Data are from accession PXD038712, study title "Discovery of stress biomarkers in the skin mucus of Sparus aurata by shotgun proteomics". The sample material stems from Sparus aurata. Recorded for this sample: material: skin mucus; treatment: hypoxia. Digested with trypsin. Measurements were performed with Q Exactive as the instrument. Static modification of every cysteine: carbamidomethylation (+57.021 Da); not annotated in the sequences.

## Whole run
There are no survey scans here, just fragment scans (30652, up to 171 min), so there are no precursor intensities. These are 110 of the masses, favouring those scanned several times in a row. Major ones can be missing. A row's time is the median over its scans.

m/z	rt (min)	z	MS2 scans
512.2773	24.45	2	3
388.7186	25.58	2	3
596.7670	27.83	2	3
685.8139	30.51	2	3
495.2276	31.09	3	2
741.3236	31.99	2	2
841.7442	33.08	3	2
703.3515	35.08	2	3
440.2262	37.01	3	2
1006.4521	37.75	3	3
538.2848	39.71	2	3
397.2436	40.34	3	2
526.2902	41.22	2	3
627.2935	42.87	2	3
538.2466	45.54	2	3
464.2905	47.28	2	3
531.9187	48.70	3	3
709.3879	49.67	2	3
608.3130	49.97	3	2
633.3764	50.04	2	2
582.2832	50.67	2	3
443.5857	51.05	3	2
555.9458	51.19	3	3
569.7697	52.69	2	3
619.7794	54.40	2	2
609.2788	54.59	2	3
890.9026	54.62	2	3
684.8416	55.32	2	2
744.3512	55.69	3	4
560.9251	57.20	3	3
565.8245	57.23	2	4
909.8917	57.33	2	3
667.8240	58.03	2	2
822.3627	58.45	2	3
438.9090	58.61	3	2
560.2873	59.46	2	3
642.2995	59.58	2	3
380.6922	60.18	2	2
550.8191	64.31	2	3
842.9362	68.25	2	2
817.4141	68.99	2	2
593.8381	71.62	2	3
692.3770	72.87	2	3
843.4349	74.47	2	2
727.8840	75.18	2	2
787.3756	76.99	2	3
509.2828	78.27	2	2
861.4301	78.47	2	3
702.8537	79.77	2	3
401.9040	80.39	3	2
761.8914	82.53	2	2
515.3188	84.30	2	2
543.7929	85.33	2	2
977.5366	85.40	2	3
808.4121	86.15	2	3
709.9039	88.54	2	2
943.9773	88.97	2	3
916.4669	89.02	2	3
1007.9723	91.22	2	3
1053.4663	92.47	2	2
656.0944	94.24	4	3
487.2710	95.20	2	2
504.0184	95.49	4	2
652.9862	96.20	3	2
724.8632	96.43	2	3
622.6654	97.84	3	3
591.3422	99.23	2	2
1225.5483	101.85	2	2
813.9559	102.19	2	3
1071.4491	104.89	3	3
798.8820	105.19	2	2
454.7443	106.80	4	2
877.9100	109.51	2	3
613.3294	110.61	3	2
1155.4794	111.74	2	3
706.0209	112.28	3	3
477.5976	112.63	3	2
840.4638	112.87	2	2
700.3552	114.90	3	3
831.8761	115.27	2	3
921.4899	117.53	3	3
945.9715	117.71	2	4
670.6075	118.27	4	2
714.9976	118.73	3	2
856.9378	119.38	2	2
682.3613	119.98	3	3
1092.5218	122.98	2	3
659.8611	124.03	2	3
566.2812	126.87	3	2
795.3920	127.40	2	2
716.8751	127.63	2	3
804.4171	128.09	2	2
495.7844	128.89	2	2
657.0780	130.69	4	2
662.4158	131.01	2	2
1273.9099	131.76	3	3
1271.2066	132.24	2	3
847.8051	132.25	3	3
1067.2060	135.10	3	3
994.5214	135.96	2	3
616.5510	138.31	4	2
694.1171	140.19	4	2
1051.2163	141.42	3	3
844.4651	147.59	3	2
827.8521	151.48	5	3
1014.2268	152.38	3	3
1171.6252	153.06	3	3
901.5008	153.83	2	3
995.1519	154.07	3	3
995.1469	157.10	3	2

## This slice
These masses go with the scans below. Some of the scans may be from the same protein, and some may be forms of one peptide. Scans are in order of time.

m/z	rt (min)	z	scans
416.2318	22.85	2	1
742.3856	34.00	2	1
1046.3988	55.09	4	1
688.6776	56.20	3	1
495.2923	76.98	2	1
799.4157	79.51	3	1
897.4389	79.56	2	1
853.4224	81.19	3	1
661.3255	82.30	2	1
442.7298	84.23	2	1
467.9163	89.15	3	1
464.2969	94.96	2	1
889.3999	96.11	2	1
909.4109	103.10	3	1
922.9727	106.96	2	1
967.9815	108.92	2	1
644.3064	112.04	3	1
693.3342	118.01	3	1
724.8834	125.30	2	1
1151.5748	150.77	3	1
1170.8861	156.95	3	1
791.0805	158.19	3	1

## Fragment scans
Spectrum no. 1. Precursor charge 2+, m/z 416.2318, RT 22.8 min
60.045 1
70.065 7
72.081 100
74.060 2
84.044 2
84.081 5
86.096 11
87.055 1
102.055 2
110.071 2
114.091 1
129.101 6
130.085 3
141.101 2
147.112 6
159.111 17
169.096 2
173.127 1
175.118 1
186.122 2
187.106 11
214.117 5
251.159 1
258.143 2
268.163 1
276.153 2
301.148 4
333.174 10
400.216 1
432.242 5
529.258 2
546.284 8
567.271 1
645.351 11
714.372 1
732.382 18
Peptide: VSVNVGEK (99%)
Assigned peaks: 147.112 y1, 276.153 y2, 333.174 y3, 432.242 y4, 546.284 y5, 645.351 y6, 732.382 y7, 187.106 b2, 400.216 b4, 129.101 y1-H2O, 130.085 y1-NH3, 258.143 y2-H2O, 529.258 y5-NH3, 714.372 y7-H2O, 169.096 b2-H2O, 268.163 b3-H2O, 159.111 a2, 186.122 int VN-CO, 214.117 int VN, 301.148 int SVN, 60.045 S immonium, 72.081 V immonium, 84.044 E-H2O immonium, 84.081 K-NH3 immonium, 87.055 N immonium, 102.055 E immonium

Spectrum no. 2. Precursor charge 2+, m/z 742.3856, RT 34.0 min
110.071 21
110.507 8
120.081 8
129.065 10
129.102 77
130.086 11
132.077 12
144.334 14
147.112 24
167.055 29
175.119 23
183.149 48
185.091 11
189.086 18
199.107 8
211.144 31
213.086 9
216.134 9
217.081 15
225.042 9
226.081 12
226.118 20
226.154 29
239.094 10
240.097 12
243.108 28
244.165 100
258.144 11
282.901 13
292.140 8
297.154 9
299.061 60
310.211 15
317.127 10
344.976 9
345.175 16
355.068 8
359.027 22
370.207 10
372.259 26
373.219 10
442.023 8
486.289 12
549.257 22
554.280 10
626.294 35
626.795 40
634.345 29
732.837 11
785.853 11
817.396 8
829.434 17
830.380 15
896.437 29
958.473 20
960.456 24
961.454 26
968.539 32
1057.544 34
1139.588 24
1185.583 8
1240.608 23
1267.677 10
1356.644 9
Peptide: KSEPIVEDVQDPK (65%); alternatively SEPIVEDVQDPKK (20%)
Assigned peaks for the first candidate: 147.112 y1, 244.165 y2, 830.380 y7, 1139.588 y10, 216.134 b2, 345.175 b3, 1240.608 b11, 129.102 y1-H2O, 130.086 y1-NH3, 226.154 y2-H2O, 199.107 b2-NH3

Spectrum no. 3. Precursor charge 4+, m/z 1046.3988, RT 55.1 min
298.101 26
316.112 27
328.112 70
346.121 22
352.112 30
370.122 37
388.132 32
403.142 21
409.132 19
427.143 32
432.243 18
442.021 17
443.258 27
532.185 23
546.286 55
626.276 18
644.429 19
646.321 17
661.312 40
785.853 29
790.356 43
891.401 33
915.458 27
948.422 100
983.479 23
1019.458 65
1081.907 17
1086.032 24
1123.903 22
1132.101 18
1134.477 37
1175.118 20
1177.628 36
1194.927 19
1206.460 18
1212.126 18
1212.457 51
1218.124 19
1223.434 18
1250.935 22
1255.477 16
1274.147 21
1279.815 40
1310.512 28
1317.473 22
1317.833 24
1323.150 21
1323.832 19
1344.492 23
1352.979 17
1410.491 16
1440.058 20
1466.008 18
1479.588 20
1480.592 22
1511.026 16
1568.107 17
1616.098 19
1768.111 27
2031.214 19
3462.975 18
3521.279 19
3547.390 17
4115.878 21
Peptide: DTEGEEEEEEEEEAEEKGEHDEDTDEDAGTEDNGEVK (90%)
Assigned peaks: 432.243 y4, 546.286 y5, 661.312 y6, 790.356 y7, 891.401 y8, 948.422 y9, 1019.458 y10, 1134.477 y11, 1479.588 y14, 1568.107 y28^2, 1279.815 y34^3, 346.121 b3, 403.142 b4, 532.185 b5, 328.112 b3-H2O, 298.101 int EGE-H2O, 316.112 int EGE, 370.122 int EEE-H2O, 388.132 int EEE, 1480.592 y14 isotope

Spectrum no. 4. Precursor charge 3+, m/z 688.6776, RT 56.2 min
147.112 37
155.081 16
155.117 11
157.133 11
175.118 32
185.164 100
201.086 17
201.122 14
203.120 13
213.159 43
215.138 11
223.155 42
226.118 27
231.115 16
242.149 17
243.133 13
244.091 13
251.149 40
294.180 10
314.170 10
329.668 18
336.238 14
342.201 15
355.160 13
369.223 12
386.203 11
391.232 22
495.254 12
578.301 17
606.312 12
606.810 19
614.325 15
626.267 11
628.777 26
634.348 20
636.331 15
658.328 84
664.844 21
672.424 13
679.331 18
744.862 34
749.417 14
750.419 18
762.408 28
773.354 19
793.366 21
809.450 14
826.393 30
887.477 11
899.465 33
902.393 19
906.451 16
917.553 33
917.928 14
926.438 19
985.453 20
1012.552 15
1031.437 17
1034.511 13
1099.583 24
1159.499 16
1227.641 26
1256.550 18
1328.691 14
Peptide: VIEAYCTGASLHQTTTGVR (99%)
Assigned peaks: 175.118 y1, 634.348 y6, 762.408 y7, 899.465 y8, 1012.552 y9, 1099.583 y10, 1227.641 y12, 614.325 y12^2, 1328.691 y13, 664.844 y13^2, 744.862 y14^2, 826.393 y15^2, 926.438 y17^2, 213.159 b2, 342.201 b3, 917.928 y17-NH3^2, 185.164 a2, 314.170 int IEA

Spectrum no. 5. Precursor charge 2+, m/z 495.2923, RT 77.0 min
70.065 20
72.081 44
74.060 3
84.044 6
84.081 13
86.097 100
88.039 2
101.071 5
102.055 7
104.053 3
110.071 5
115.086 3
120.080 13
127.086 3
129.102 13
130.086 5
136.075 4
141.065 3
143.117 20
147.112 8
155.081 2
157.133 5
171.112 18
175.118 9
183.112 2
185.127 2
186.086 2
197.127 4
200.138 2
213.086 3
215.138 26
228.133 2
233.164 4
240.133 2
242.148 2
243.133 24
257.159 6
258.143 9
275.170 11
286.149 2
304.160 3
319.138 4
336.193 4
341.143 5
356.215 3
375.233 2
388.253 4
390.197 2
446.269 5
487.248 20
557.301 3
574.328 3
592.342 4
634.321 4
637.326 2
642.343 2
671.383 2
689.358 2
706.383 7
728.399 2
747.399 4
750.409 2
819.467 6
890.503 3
Peptide: VALNGFLQK (99%)
Assigned peaks: 147.112 y1, 275.170 y2, 388.253 y3, 592.342 y5, 706.383 y6, 819.467 y7, 890.503 y8, 171.112 b2, 129.102 y1-H2O, 130.086 y1-NH3, 257.159 y2-H2O, 258.143 y2-NH3, 689.358 y6-NH3, 143.117 a2, 157.133 int AL-CO, 185.127 int AL, 200.138 int LN-CO, 228.133 int LN, 242.148 int LQ, 319.138 int NGF, 72.081 V immonium, 84.044 Q-NH3 immonium, 84.081 K-NH3 immonium, 86.097 L/I immonium, 101.071 Q immonium, 120.080 F immonium
Further peaks fit a co-eluting peptide: LELFPDQK (2+, m/z 495.27): 243.133 b2, 356.215 b3, 390.197 y3, 487.248 y4, 747.399 y6

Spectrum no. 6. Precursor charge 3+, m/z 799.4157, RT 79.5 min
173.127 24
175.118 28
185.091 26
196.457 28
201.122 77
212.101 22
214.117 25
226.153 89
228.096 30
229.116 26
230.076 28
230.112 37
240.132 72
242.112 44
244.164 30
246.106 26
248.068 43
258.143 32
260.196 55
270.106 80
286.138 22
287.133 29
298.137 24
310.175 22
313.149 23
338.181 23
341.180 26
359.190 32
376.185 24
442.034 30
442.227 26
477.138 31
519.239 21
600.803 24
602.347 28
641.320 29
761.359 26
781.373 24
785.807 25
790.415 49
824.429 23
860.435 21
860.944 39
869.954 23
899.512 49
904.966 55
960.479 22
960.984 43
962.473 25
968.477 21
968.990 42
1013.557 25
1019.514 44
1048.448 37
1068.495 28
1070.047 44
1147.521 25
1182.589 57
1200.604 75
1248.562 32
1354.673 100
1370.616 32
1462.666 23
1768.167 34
Peptide: GSLTTQAGTPKPEDNPSLNIDLK (90%)
Assigned peaks: 260.196 y2, 602.347 y5, 899.512 y8, 1013.557 y9, 1354.673 y12, 790.415 y14^2, 904.966 y17^2, 968.990 y18^2, 1019.514 y19^2, 1070.047 y20^2, 258.143 b3, 359.190 b4, 860.435 y16-H2O^2, 960.479 y18-NH3^2, 240.132 b3-H2O, 341.180 b4-H2O, 442.227 b5-H2O, 641.320 b7-H2O, 212.101 int AGT-H2O, 230.112 int AGT, 860.944 y16-H2O^2 isotope, 960.984 y18-NH3^2 isotope

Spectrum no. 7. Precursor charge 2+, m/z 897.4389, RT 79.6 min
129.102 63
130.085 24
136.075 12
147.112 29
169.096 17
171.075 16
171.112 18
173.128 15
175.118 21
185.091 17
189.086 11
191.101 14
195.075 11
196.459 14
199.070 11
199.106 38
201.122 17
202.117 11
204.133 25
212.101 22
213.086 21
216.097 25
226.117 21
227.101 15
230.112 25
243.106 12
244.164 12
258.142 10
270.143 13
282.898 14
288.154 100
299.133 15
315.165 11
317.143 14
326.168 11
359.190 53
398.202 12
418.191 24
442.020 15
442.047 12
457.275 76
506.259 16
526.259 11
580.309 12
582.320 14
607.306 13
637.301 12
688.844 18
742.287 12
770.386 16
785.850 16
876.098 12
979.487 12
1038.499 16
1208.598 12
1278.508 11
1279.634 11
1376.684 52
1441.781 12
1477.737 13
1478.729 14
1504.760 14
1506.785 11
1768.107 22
Peptide: TSQTPATQQMITFPDK (99%)
Assigned peaks: 147.112 y1, 359.190 y3, 506.259 y4, 607.306 y5, 979.487 y8, 1208.598 y10, 1279.634 y11, 1376.684 y12, 688.844 y12^2, 1477.737 y13, 189.086 b2, 317.143 b3, 418.191 b4, 129.102 y1-H2O, 130.085 y1-NH3, 171.075 b2-H2O, 299.133 b3-H2O, 270.143 int TPA, 398.202 int QTPA, 526.259 int PATQQ, 1478.729 y13 isotope

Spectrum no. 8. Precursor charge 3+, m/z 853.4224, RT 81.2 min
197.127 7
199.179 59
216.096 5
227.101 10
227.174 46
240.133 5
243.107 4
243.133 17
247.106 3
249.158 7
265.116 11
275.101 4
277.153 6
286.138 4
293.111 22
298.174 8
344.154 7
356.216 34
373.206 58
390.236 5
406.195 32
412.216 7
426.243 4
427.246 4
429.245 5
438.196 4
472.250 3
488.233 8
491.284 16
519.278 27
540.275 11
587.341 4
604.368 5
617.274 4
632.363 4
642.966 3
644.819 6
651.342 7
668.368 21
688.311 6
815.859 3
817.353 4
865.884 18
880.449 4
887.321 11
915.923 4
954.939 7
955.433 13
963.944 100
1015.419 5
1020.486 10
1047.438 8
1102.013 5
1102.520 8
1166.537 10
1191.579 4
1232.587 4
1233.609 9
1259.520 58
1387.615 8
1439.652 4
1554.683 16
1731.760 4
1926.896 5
Peptide: ILEYIPVTNQKPDTEEAEDPEK (99%)
Assigned peaks: 373.206 y3, 488.233 y4, 617.274 y5, 688.311 y6, 817.353 y7, 1047.438 y9, 1259.520 y11, 1387.615 y12, 865.884 y15^2, 1926.896 y17, 963.944 y17^2, 1020.486 y18^2, 1102.013 y19^2, 1166.537 y20^2, 227.174 b2, 356.216 b3, 519.278 b4, 632.363 b5, 954.939 y17-H2O^2, 955.433 y17-NH3^2, 199.179 a2, 491.284 a4, 604.368 a5, 197.127 int PV, 216.096 int TN, 227.101 int PE, 243.107 int NQ, 243.133 int LE, 249.158 int YI-CO, 265.116 int EY-CO, 275.101 int EY-H2O, 277.153 int YI, 293.111 int EY, 298.174 int PVT, 344.154 int TNQ, 406.195 int LEY, 412.216 int PVTN, 472.250 int TNQK, 540.275 int PVTNQ, 668.368 int PVTNQK, 1102.520 y19^2 isotope

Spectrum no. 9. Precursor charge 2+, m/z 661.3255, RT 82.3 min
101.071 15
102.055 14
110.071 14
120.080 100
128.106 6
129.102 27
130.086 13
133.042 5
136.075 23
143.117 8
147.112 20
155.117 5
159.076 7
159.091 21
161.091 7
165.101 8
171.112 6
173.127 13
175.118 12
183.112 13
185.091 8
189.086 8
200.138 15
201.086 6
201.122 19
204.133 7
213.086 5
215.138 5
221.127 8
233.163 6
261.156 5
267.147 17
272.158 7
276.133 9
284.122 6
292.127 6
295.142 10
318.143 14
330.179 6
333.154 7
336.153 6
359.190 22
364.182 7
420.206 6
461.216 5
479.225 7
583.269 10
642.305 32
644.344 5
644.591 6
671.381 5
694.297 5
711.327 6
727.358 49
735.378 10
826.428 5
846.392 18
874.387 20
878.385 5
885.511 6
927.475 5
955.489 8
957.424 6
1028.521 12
Peptide: VTFQGFPGEPDK (90%)
Assigned peaks: 147.112 y1, 359.190 y3, 642.305 y6, 846.392 y8, 201.122 b2, 129.102 y1-H2O, 130.086 y1-NH3, 957.424 y9-NH3, 183.112 b2-H2O, 330.179 b3-H2O, 173.127 a2, 284.122 int PGE, 333.154 int FQG, 101.071 Q immonium, 102.055 E immonium, 120.080 F immonium
Further peaks fit a co-eluting peptide: TSFLYQYTDGK (2+, m/z 661.82): 189.086 b2, 204.133 y2, 336.153 b3, 420.206 y4, 583.269 y5, 711.327 y6, 874.387 y7

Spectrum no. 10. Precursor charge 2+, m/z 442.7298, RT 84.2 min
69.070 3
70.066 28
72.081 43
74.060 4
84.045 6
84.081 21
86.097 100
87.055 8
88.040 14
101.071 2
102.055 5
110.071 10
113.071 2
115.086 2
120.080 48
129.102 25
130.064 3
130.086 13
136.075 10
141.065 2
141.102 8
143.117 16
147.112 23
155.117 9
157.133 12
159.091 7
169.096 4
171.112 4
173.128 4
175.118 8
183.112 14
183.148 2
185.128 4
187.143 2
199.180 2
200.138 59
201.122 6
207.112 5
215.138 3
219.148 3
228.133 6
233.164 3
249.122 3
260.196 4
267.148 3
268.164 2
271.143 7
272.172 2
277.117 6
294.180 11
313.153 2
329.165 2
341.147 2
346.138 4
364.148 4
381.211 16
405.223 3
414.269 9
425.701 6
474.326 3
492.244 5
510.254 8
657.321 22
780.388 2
Peptide: NIFESFK (99%)
Assigned peaks: 147.112 y1, 294.180 y2, 381.211 y3, 510.254 y4, 657.321 y5, 329.165 y5^2, 228.133 b2, 129.102 y1-H2O, 130.086 y1-NH3, 492.244 y4-H2O, 87.055 a1, 200.138 a2, 249.122 int FE-CO, 277.117 int FE, 346.138 int FES-H2O, 364.148 int FES, 84.045 E-H2O immonium, 84.081 K-NH3 immonium, 86.097 L/I immonium, 102.055 E immonium, 120.080 F immonium

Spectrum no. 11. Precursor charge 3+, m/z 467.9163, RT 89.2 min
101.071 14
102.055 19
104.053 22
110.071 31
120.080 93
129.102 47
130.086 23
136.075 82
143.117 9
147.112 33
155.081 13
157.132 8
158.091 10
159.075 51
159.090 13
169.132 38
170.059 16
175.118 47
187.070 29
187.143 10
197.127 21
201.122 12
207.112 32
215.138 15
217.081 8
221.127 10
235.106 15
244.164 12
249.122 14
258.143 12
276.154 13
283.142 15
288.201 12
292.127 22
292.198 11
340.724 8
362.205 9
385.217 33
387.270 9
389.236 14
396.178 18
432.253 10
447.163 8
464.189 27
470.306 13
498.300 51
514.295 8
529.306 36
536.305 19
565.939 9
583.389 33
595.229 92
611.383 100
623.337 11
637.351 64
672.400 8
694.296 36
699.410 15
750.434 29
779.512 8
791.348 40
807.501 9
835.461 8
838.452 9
Peptide: IRDLLPVMCER (99%)
Assigned peaks: 175.118 y1, 464.189 y3, 595.229 y4, 694.296 y5, 791.348 y6, 396.178 y6^2, 385.217 b3, 498.300 b4, 611.383 b5, 807.501 b7, 158.091 y1-NH3, 447.163 y3-NH3, 470.306 a4, 583.389 a5, 779.512 a7, 102.055 E immonium, 104.053 M immonium

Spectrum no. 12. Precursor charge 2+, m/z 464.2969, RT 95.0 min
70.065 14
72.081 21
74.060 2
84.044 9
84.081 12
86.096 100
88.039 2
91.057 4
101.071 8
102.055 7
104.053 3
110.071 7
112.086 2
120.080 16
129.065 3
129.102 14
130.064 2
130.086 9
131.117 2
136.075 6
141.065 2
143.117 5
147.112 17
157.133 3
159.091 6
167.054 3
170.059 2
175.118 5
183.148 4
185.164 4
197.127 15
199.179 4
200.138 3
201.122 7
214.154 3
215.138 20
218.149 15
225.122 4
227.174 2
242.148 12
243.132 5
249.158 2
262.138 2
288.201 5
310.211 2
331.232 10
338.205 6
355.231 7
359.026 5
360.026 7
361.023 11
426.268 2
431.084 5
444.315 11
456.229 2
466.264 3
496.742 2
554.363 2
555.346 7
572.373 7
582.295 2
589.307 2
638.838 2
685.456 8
Peptide: no peptide assigned

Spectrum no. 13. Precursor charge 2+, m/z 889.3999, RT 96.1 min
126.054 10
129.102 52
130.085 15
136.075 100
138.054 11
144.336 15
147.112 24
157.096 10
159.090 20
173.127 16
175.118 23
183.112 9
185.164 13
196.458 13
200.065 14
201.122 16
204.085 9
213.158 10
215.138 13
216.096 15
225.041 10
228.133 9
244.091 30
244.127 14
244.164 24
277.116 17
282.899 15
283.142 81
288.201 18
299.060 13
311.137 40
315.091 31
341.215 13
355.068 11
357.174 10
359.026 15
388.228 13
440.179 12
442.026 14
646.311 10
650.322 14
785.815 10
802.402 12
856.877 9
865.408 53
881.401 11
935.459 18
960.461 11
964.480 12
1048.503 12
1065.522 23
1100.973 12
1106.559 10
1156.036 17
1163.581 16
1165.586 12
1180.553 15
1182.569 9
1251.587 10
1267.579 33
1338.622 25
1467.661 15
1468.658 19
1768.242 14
Peptide: YFEASDTVSQFDNVR (90%)
Assigned peaks: 175.118 y1, 388.228 y3, 650.322 y5, 865.408 y7, 964.480 y8, 1065.522 y9, 1180.553 y10, 1267.579 y11, 1338.622 y12, 1467.661 y13, 311.137 b2, 440.179 b3, 1048.503 y9-NH3, 283.142 a2, 136.075 Y immonium, 1468.658 y13 isotope

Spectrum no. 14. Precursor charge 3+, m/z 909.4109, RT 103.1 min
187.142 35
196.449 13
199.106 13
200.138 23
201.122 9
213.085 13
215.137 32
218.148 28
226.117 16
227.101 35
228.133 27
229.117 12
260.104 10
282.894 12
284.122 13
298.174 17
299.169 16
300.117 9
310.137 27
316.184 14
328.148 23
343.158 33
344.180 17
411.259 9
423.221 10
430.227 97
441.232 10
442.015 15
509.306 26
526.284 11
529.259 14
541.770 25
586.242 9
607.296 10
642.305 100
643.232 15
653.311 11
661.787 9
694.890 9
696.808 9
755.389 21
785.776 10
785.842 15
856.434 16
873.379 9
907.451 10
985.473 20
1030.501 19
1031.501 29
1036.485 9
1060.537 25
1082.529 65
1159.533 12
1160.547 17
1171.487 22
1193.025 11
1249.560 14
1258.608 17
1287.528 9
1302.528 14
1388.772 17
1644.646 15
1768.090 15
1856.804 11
Peptide: INDPSDTKPEDWDMPETIPDPDAK (90%)
Assigned peaks: 218.148 y2, 430.227 y4, 642.305 y6, 755.389 y7, 856.434 y8, 985.473 y9, 1082.529 y10, 541.770 y10^2, 228.133 b2, 343.158 b3, 201.122 y2-NH3, 200.138 a2, 284.122 int PDA, 300.117 int DPS, 310.137 int PDP, 328.148 int PET, 344.180 int ETI, 423.221 int IPDP, 441.232 int PETI, 529.259 int PSDTK, 643.232 int PEDWD, 653.311 int PETIPD

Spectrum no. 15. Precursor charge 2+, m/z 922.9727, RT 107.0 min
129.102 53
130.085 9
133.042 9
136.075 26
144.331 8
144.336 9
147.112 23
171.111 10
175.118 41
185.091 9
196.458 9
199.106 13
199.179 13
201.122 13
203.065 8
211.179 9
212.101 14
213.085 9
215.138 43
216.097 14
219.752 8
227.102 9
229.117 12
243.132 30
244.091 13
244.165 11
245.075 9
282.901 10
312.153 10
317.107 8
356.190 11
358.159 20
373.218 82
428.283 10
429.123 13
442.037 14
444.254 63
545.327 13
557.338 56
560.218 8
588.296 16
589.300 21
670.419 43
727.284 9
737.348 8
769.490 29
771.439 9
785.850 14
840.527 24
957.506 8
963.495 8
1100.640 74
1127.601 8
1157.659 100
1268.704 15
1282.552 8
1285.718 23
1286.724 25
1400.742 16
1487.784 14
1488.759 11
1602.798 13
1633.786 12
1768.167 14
Peptide: IEDSDQGPYAVILAPTR (99%)
Assigned peaks: 175.118 y1, 373.218 y3, 444.254 y4, 557.338 y5, 670.419 y6, 769.490 y7, 840.527 y8, 1100.640 y10, 1157.659 y11, 1285.718 y12, 1400.742 y13, 1487.784 y14, 1602.798 y15, 243.132 b2, 358.159 b3, 560.218 b5, 356.190 y3-NH3, 1268.704 y12-NH3, 727.284 b7-H2O, 215.138 a2, 171.111 int AV, 199.106 int PT, 203.065 int DS, 216.097 int DQ-CO, 244.091 int DQ, 245.075 int ED, 136.075 Y immonium, 1286.724 y12 isotope

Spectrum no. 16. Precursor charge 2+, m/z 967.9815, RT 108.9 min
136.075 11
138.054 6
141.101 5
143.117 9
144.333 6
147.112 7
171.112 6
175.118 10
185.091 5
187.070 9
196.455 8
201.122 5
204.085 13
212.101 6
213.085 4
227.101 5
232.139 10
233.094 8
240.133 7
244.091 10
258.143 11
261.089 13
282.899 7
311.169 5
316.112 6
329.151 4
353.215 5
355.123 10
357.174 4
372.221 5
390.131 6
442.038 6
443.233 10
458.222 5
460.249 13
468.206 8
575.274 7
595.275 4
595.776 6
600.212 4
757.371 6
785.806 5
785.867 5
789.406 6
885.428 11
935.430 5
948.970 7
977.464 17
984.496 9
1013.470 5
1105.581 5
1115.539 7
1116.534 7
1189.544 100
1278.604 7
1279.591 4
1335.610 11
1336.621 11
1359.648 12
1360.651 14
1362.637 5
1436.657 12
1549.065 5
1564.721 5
Peptide: AVSLQTGYMVQWQGPNR (99%)
Assigned peaks: 175.118 y1, 443.233 y4, 757.371 y6, 885.428 y7, 984.496 y8, 1115.539 y9, 1278.604 y10, 1335.610 y11, 1436.657 y12, 1564.721 y13, 171.112 b2, 258.143 b3, 240.133 b3-H2O, 353.215 b4-H2O, 143.117 a2, 136.075 Y immonium, 1116.534 y9 isotope, 1336.621 y11 isotope
Further peaks fit a co-eluting peptide: MEEGEGLPDGMTLDVEGR (2+, m/z 967.93): 232.139 y2, 261.089 b2, 390.131 b3, 460.249 y4, 575.274 y5, 789.406 y7, 977.464 y9, 1189.544 y11, 1359.648 y13

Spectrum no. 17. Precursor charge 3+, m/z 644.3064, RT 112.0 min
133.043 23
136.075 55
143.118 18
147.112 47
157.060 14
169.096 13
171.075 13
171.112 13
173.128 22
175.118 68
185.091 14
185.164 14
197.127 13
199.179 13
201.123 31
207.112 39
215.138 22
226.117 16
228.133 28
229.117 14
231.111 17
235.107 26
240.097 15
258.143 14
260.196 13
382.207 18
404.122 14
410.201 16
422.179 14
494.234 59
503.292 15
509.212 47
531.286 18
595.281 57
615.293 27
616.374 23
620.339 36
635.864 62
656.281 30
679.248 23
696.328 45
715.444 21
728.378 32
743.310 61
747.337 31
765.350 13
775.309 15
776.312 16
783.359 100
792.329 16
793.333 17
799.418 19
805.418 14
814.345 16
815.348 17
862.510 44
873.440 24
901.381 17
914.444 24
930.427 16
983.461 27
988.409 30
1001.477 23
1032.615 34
Peptide: KLEDEIADSFSTTGFDR (99%)
Assigned peaks: 175.118 y1, 494.234 y4, 595.281 y5, 696.328 y6, 783.359 y7, 930.427 y8, 615.293 b5, 728.378 b6, 799.418 b7, 914.444 b8, 1001.477 b9, 765.350 y7-H2O, 983.461 b9-H2O

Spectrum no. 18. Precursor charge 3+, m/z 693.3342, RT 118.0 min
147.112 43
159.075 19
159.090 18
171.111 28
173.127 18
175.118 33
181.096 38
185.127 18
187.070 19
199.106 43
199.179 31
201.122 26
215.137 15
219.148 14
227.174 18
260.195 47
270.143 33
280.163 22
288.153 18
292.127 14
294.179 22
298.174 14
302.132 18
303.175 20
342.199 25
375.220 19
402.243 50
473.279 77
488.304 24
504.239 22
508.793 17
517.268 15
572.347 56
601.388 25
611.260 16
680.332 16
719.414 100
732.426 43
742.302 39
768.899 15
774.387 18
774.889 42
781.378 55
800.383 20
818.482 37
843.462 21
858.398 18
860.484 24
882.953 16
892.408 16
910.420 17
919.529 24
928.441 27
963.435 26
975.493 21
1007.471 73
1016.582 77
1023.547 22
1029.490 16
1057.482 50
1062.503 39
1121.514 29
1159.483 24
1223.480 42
Peptide: IAEELGNMVNPETYDNIR (99%)
Assigned peaks: 175.118 y1, 402.243 y3, 517.268 y4, 680.332 y5, 781.378 y6, 910.420 y7, 1007.471 y8, 504.239 y8^2, 1121.514 y9, 185.127 b2, 858.398 b8, 892.408 y7-H2O
Further peaks fit a co-eluting peptide: IKAEYEGDGVPTVFVAVAGR (3+, m/z 693.37): 303.175 y3, 473.279 y5, 572.347 y6, 719.414 y7, 818.482 y8, 919.529 y9, 963.435 b9, 1016.582 y10, 1062.503 b10

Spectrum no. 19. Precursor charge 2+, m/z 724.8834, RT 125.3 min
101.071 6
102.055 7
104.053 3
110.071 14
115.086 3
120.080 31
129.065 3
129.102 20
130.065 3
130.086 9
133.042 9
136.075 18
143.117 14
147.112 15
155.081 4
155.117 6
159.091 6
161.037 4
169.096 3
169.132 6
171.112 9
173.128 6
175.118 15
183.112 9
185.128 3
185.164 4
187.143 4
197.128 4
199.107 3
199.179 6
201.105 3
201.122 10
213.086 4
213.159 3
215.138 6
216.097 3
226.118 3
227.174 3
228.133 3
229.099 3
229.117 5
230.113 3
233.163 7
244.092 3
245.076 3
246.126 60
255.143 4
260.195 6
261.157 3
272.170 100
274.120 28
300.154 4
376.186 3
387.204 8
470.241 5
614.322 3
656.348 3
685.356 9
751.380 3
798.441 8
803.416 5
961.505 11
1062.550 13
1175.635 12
Peptide: CILTYLAQVDPR (99%)
Assigned peaks: 175.118 y1, 272.170 y2, 614.322 y5, 685.356 y6, 798.441 y7, 961.505 y8, 1175.635 y10, 274.120 b2, 387.204 b3, 1062.550 b9, 255.143 y2-NH3, 470.241 b4-H2O, 133.042 a1, 246.126 a2, 185.128 int LA, 187.143 int LT-CO, 197.128 int LT-H2O, 199.179 int IL-CO, 213.086 int DP, 215.138 int LT, 227.174 int IL, 228.133 int QV, 101.071 Q immonium, 136.075 Y immonium

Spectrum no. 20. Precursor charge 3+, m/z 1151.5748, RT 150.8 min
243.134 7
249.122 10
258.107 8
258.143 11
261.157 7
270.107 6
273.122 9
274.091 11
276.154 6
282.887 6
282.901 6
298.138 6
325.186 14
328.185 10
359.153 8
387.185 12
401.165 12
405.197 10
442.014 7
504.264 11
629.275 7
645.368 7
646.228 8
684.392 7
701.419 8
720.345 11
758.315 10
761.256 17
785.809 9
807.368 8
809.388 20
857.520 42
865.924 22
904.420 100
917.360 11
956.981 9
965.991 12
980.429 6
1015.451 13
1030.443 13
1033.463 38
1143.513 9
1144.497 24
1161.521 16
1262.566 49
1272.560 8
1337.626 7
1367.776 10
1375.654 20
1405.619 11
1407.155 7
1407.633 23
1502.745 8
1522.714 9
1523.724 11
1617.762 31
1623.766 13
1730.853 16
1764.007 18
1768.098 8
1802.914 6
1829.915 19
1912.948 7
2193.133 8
Peptide: LVDFLLRPQCMEDLVTFITQEPSTDVEEK (99%)
Assigned peaks: 276.154 y2, 405.197 y3, 504.264 y4, 807.368 y7, 904.420 y8, 1033.463 y9, 1161.521 y10, 1262.566 y11, 1375.654 y12, 1522.714 y13, 1623.766 y14, 328.185 b3, 701.419 b6, 857.520 b7, 1502.745 b12, 1617.762 b13, 809.388 b13^2, 1730.853 b14, 865.924 b14^2, 1829.915 b15, 965.991 b16^2, 258.143 y2-H2O, 387.185 y3-H2O, 1015.451 y9-H2O, 1143.513 y10-H2O, 1144.497 y10-NH3, 1912.948 b16-H2O, 956.981 b16-H2O^2, 249.122 int TF, 258.107 int QE, 261.157 int FL, 359.153 int TQE, 401.165 int PSTD, 629.275 int PSTDVE, 646.228 int PQCME, 761.256 int PQCMED, 1523.724 y13 isotope

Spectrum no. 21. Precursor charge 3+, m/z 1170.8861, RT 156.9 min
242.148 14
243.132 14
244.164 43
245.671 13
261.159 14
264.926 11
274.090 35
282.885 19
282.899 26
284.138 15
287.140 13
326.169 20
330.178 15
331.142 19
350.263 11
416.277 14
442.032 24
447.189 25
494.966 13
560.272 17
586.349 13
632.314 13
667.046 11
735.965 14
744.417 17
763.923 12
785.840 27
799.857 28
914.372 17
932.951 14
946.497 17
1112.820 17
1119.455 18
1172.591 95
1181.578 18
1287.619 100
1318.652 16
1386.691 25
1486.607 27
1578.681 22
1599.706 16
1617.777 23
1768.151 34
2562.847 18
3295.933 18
Peptide: SMIDLSDNENP(ox)WTIFLETVDPEMAASGATLPK at M+2 (70%); alternatively SMIDLSDNENPW(ox)TIFLETVDPEMAASGATLPK at M+2 (15%)
Assigned peaks for the first candidate: 244.164 y2, 586.349 y6, 744.417 y8, 946.497 y10, 1172.591 y12, 1287.619 y13, 1386.691 y14, 447.189 b4, 560.272 b5, 1119.455 b10

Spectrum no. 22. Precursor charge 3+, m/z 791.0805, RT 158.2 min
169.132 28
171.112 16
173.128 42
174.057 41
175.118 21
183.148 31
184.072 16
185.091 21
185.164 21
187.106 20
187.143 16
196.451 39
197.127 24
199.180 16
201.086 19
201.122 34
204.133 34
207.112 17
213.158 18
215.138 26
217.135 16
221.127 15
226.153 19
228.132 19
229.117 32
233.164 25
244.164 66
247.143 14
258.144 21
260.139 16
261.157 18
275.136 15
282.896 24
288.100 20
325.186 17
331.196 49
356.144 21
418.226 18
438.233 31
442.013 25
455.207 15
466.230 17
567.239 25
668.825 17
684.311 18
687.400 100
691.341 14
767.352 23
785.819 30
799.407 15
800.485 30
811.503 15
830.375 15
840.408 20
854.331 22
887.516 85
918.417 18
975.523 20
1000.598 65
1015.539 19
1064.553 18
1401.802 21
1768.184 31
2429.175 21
Peptide: (ac)-MNPEEQTVTWLISLGVLSSPK (90%)
Assigned peaks: 244.164 y2, 331.196 y3, 418.226 y4, 687.400 y7, 800.485 y8, 887.516 y9, 1000.598 y10, 174.057 b1, 288.100 b2, 226.153 y2-H2O, 854.331 b7-H2O, 258.144 int SLG, 356.144 int PEE

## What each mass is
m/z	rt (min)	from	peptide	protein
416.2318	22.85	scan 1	VSVNVGEK	HSPE1
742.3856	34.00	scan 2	KSEPIVEDVQDPK (uncertain)	RCC1, if the peptide is right
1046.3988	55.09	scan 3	DTEGEEEEEEEEEAEEKGEHDEDTDEDAGTEDNGEVK	Calreticulin (A0A671Y4D4)
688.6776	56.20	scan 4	VIEAYCTGASLHQTTTGVR	ARHGEF6
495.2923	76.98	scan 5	VALNGFLQK	ATP5O
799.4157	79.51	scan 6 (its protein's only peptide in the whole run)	GSLTTQAGTPKPEDNPSLNIDLK	AP3M1 (rests on one peptide)
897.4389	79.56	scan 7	TSQTPATQQMITFPDK	SMARCC2
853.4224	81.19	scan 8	ILEYIPVTNQKPDTEEAEDPEK	DDX23
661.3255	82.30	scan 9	VTFQGFPGEPDK	AIMP1
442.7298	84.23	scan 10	NIFESFK	USP7
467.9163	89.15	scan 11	IRDLLPVMCER	USP7
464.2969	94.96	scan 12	unknown	-
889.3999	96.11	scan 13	YFEASDTVSQFDNVR	SMARCC2
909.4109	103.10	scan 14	INDPSDTKPEDWDMPETIPDPDAK	Calreticulin (A0A671Y4D4)
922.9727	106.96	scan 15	IEDSDQGPYAVILAPTR	DDX23
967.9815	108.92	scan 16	AVSLQTGYMVQWQGPNR	STARD10
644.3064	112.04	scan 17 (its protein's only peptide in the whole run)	KLEDEIADSFSTTGFDR	bcl2l13 (rests on one peptide)
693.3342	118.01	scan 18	IAEELGNMVNPETYDNIR	Receptor-interacting serine/threonine-protein kinase 3-like (A0A671YB67)
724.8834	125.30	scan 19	CILTYLAQVDPR	STARD10
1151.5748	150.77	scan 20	LVDFLLRPQCMEDLVTFITQEPSTDVEEK	PPP6R3
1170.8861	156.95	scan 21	SMIDLSDNENP(ox)WTIFLETVDPEMAASGATLPK at M+2 (site uncertain)	USP7
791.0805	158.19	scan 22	(ac)-MNPEEQTVTWLISLGVLSSPK	ARHGEF6

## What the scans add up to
- Scans 3 and 14: 2 peptides of Calreticulin (LOC115592024, A0A671Y4D4). These scans cover residues 226-249 and 380-416 of its 421 residues.
- Scans 4 and 22: 2 peptides of Rac/Cdc42 guanine nucleotide exchange factor 6 (ARHGEF6, A0A671UXJ8). These scans cover residues 1-21 and 629-647 of its 741 residues.
- Scans 7 and 13: 2 peptides of SWI/SNF related BAF chromatin remodeling complex subunit C2 (SMARCC2, A0A671TG97). These scans cover residues 14-28 and 545-560 of its 1065 residues.
- Scans 8 and 15: 2 peptides of Probable ATP-dependent RNA helicase DDX23 (DDX23, A0A671VTA5). These scans cover residues 448-464 and 552-573 of its 806 residues.
- Scans 10, 11 and 21: 3 peptides of Ubiquitin carboxyl-terminal hydrolase 7 (USP7, A0A671XKD7). These scans cover residues 347-353, 642-673 and 708-718 of its 1095 residues.
- Scans 16 and 19: 2 peptides of START domain-containing protein 10 (STARD10, A0A671VT45). These scans cover residues 213-241 of its 328 residues.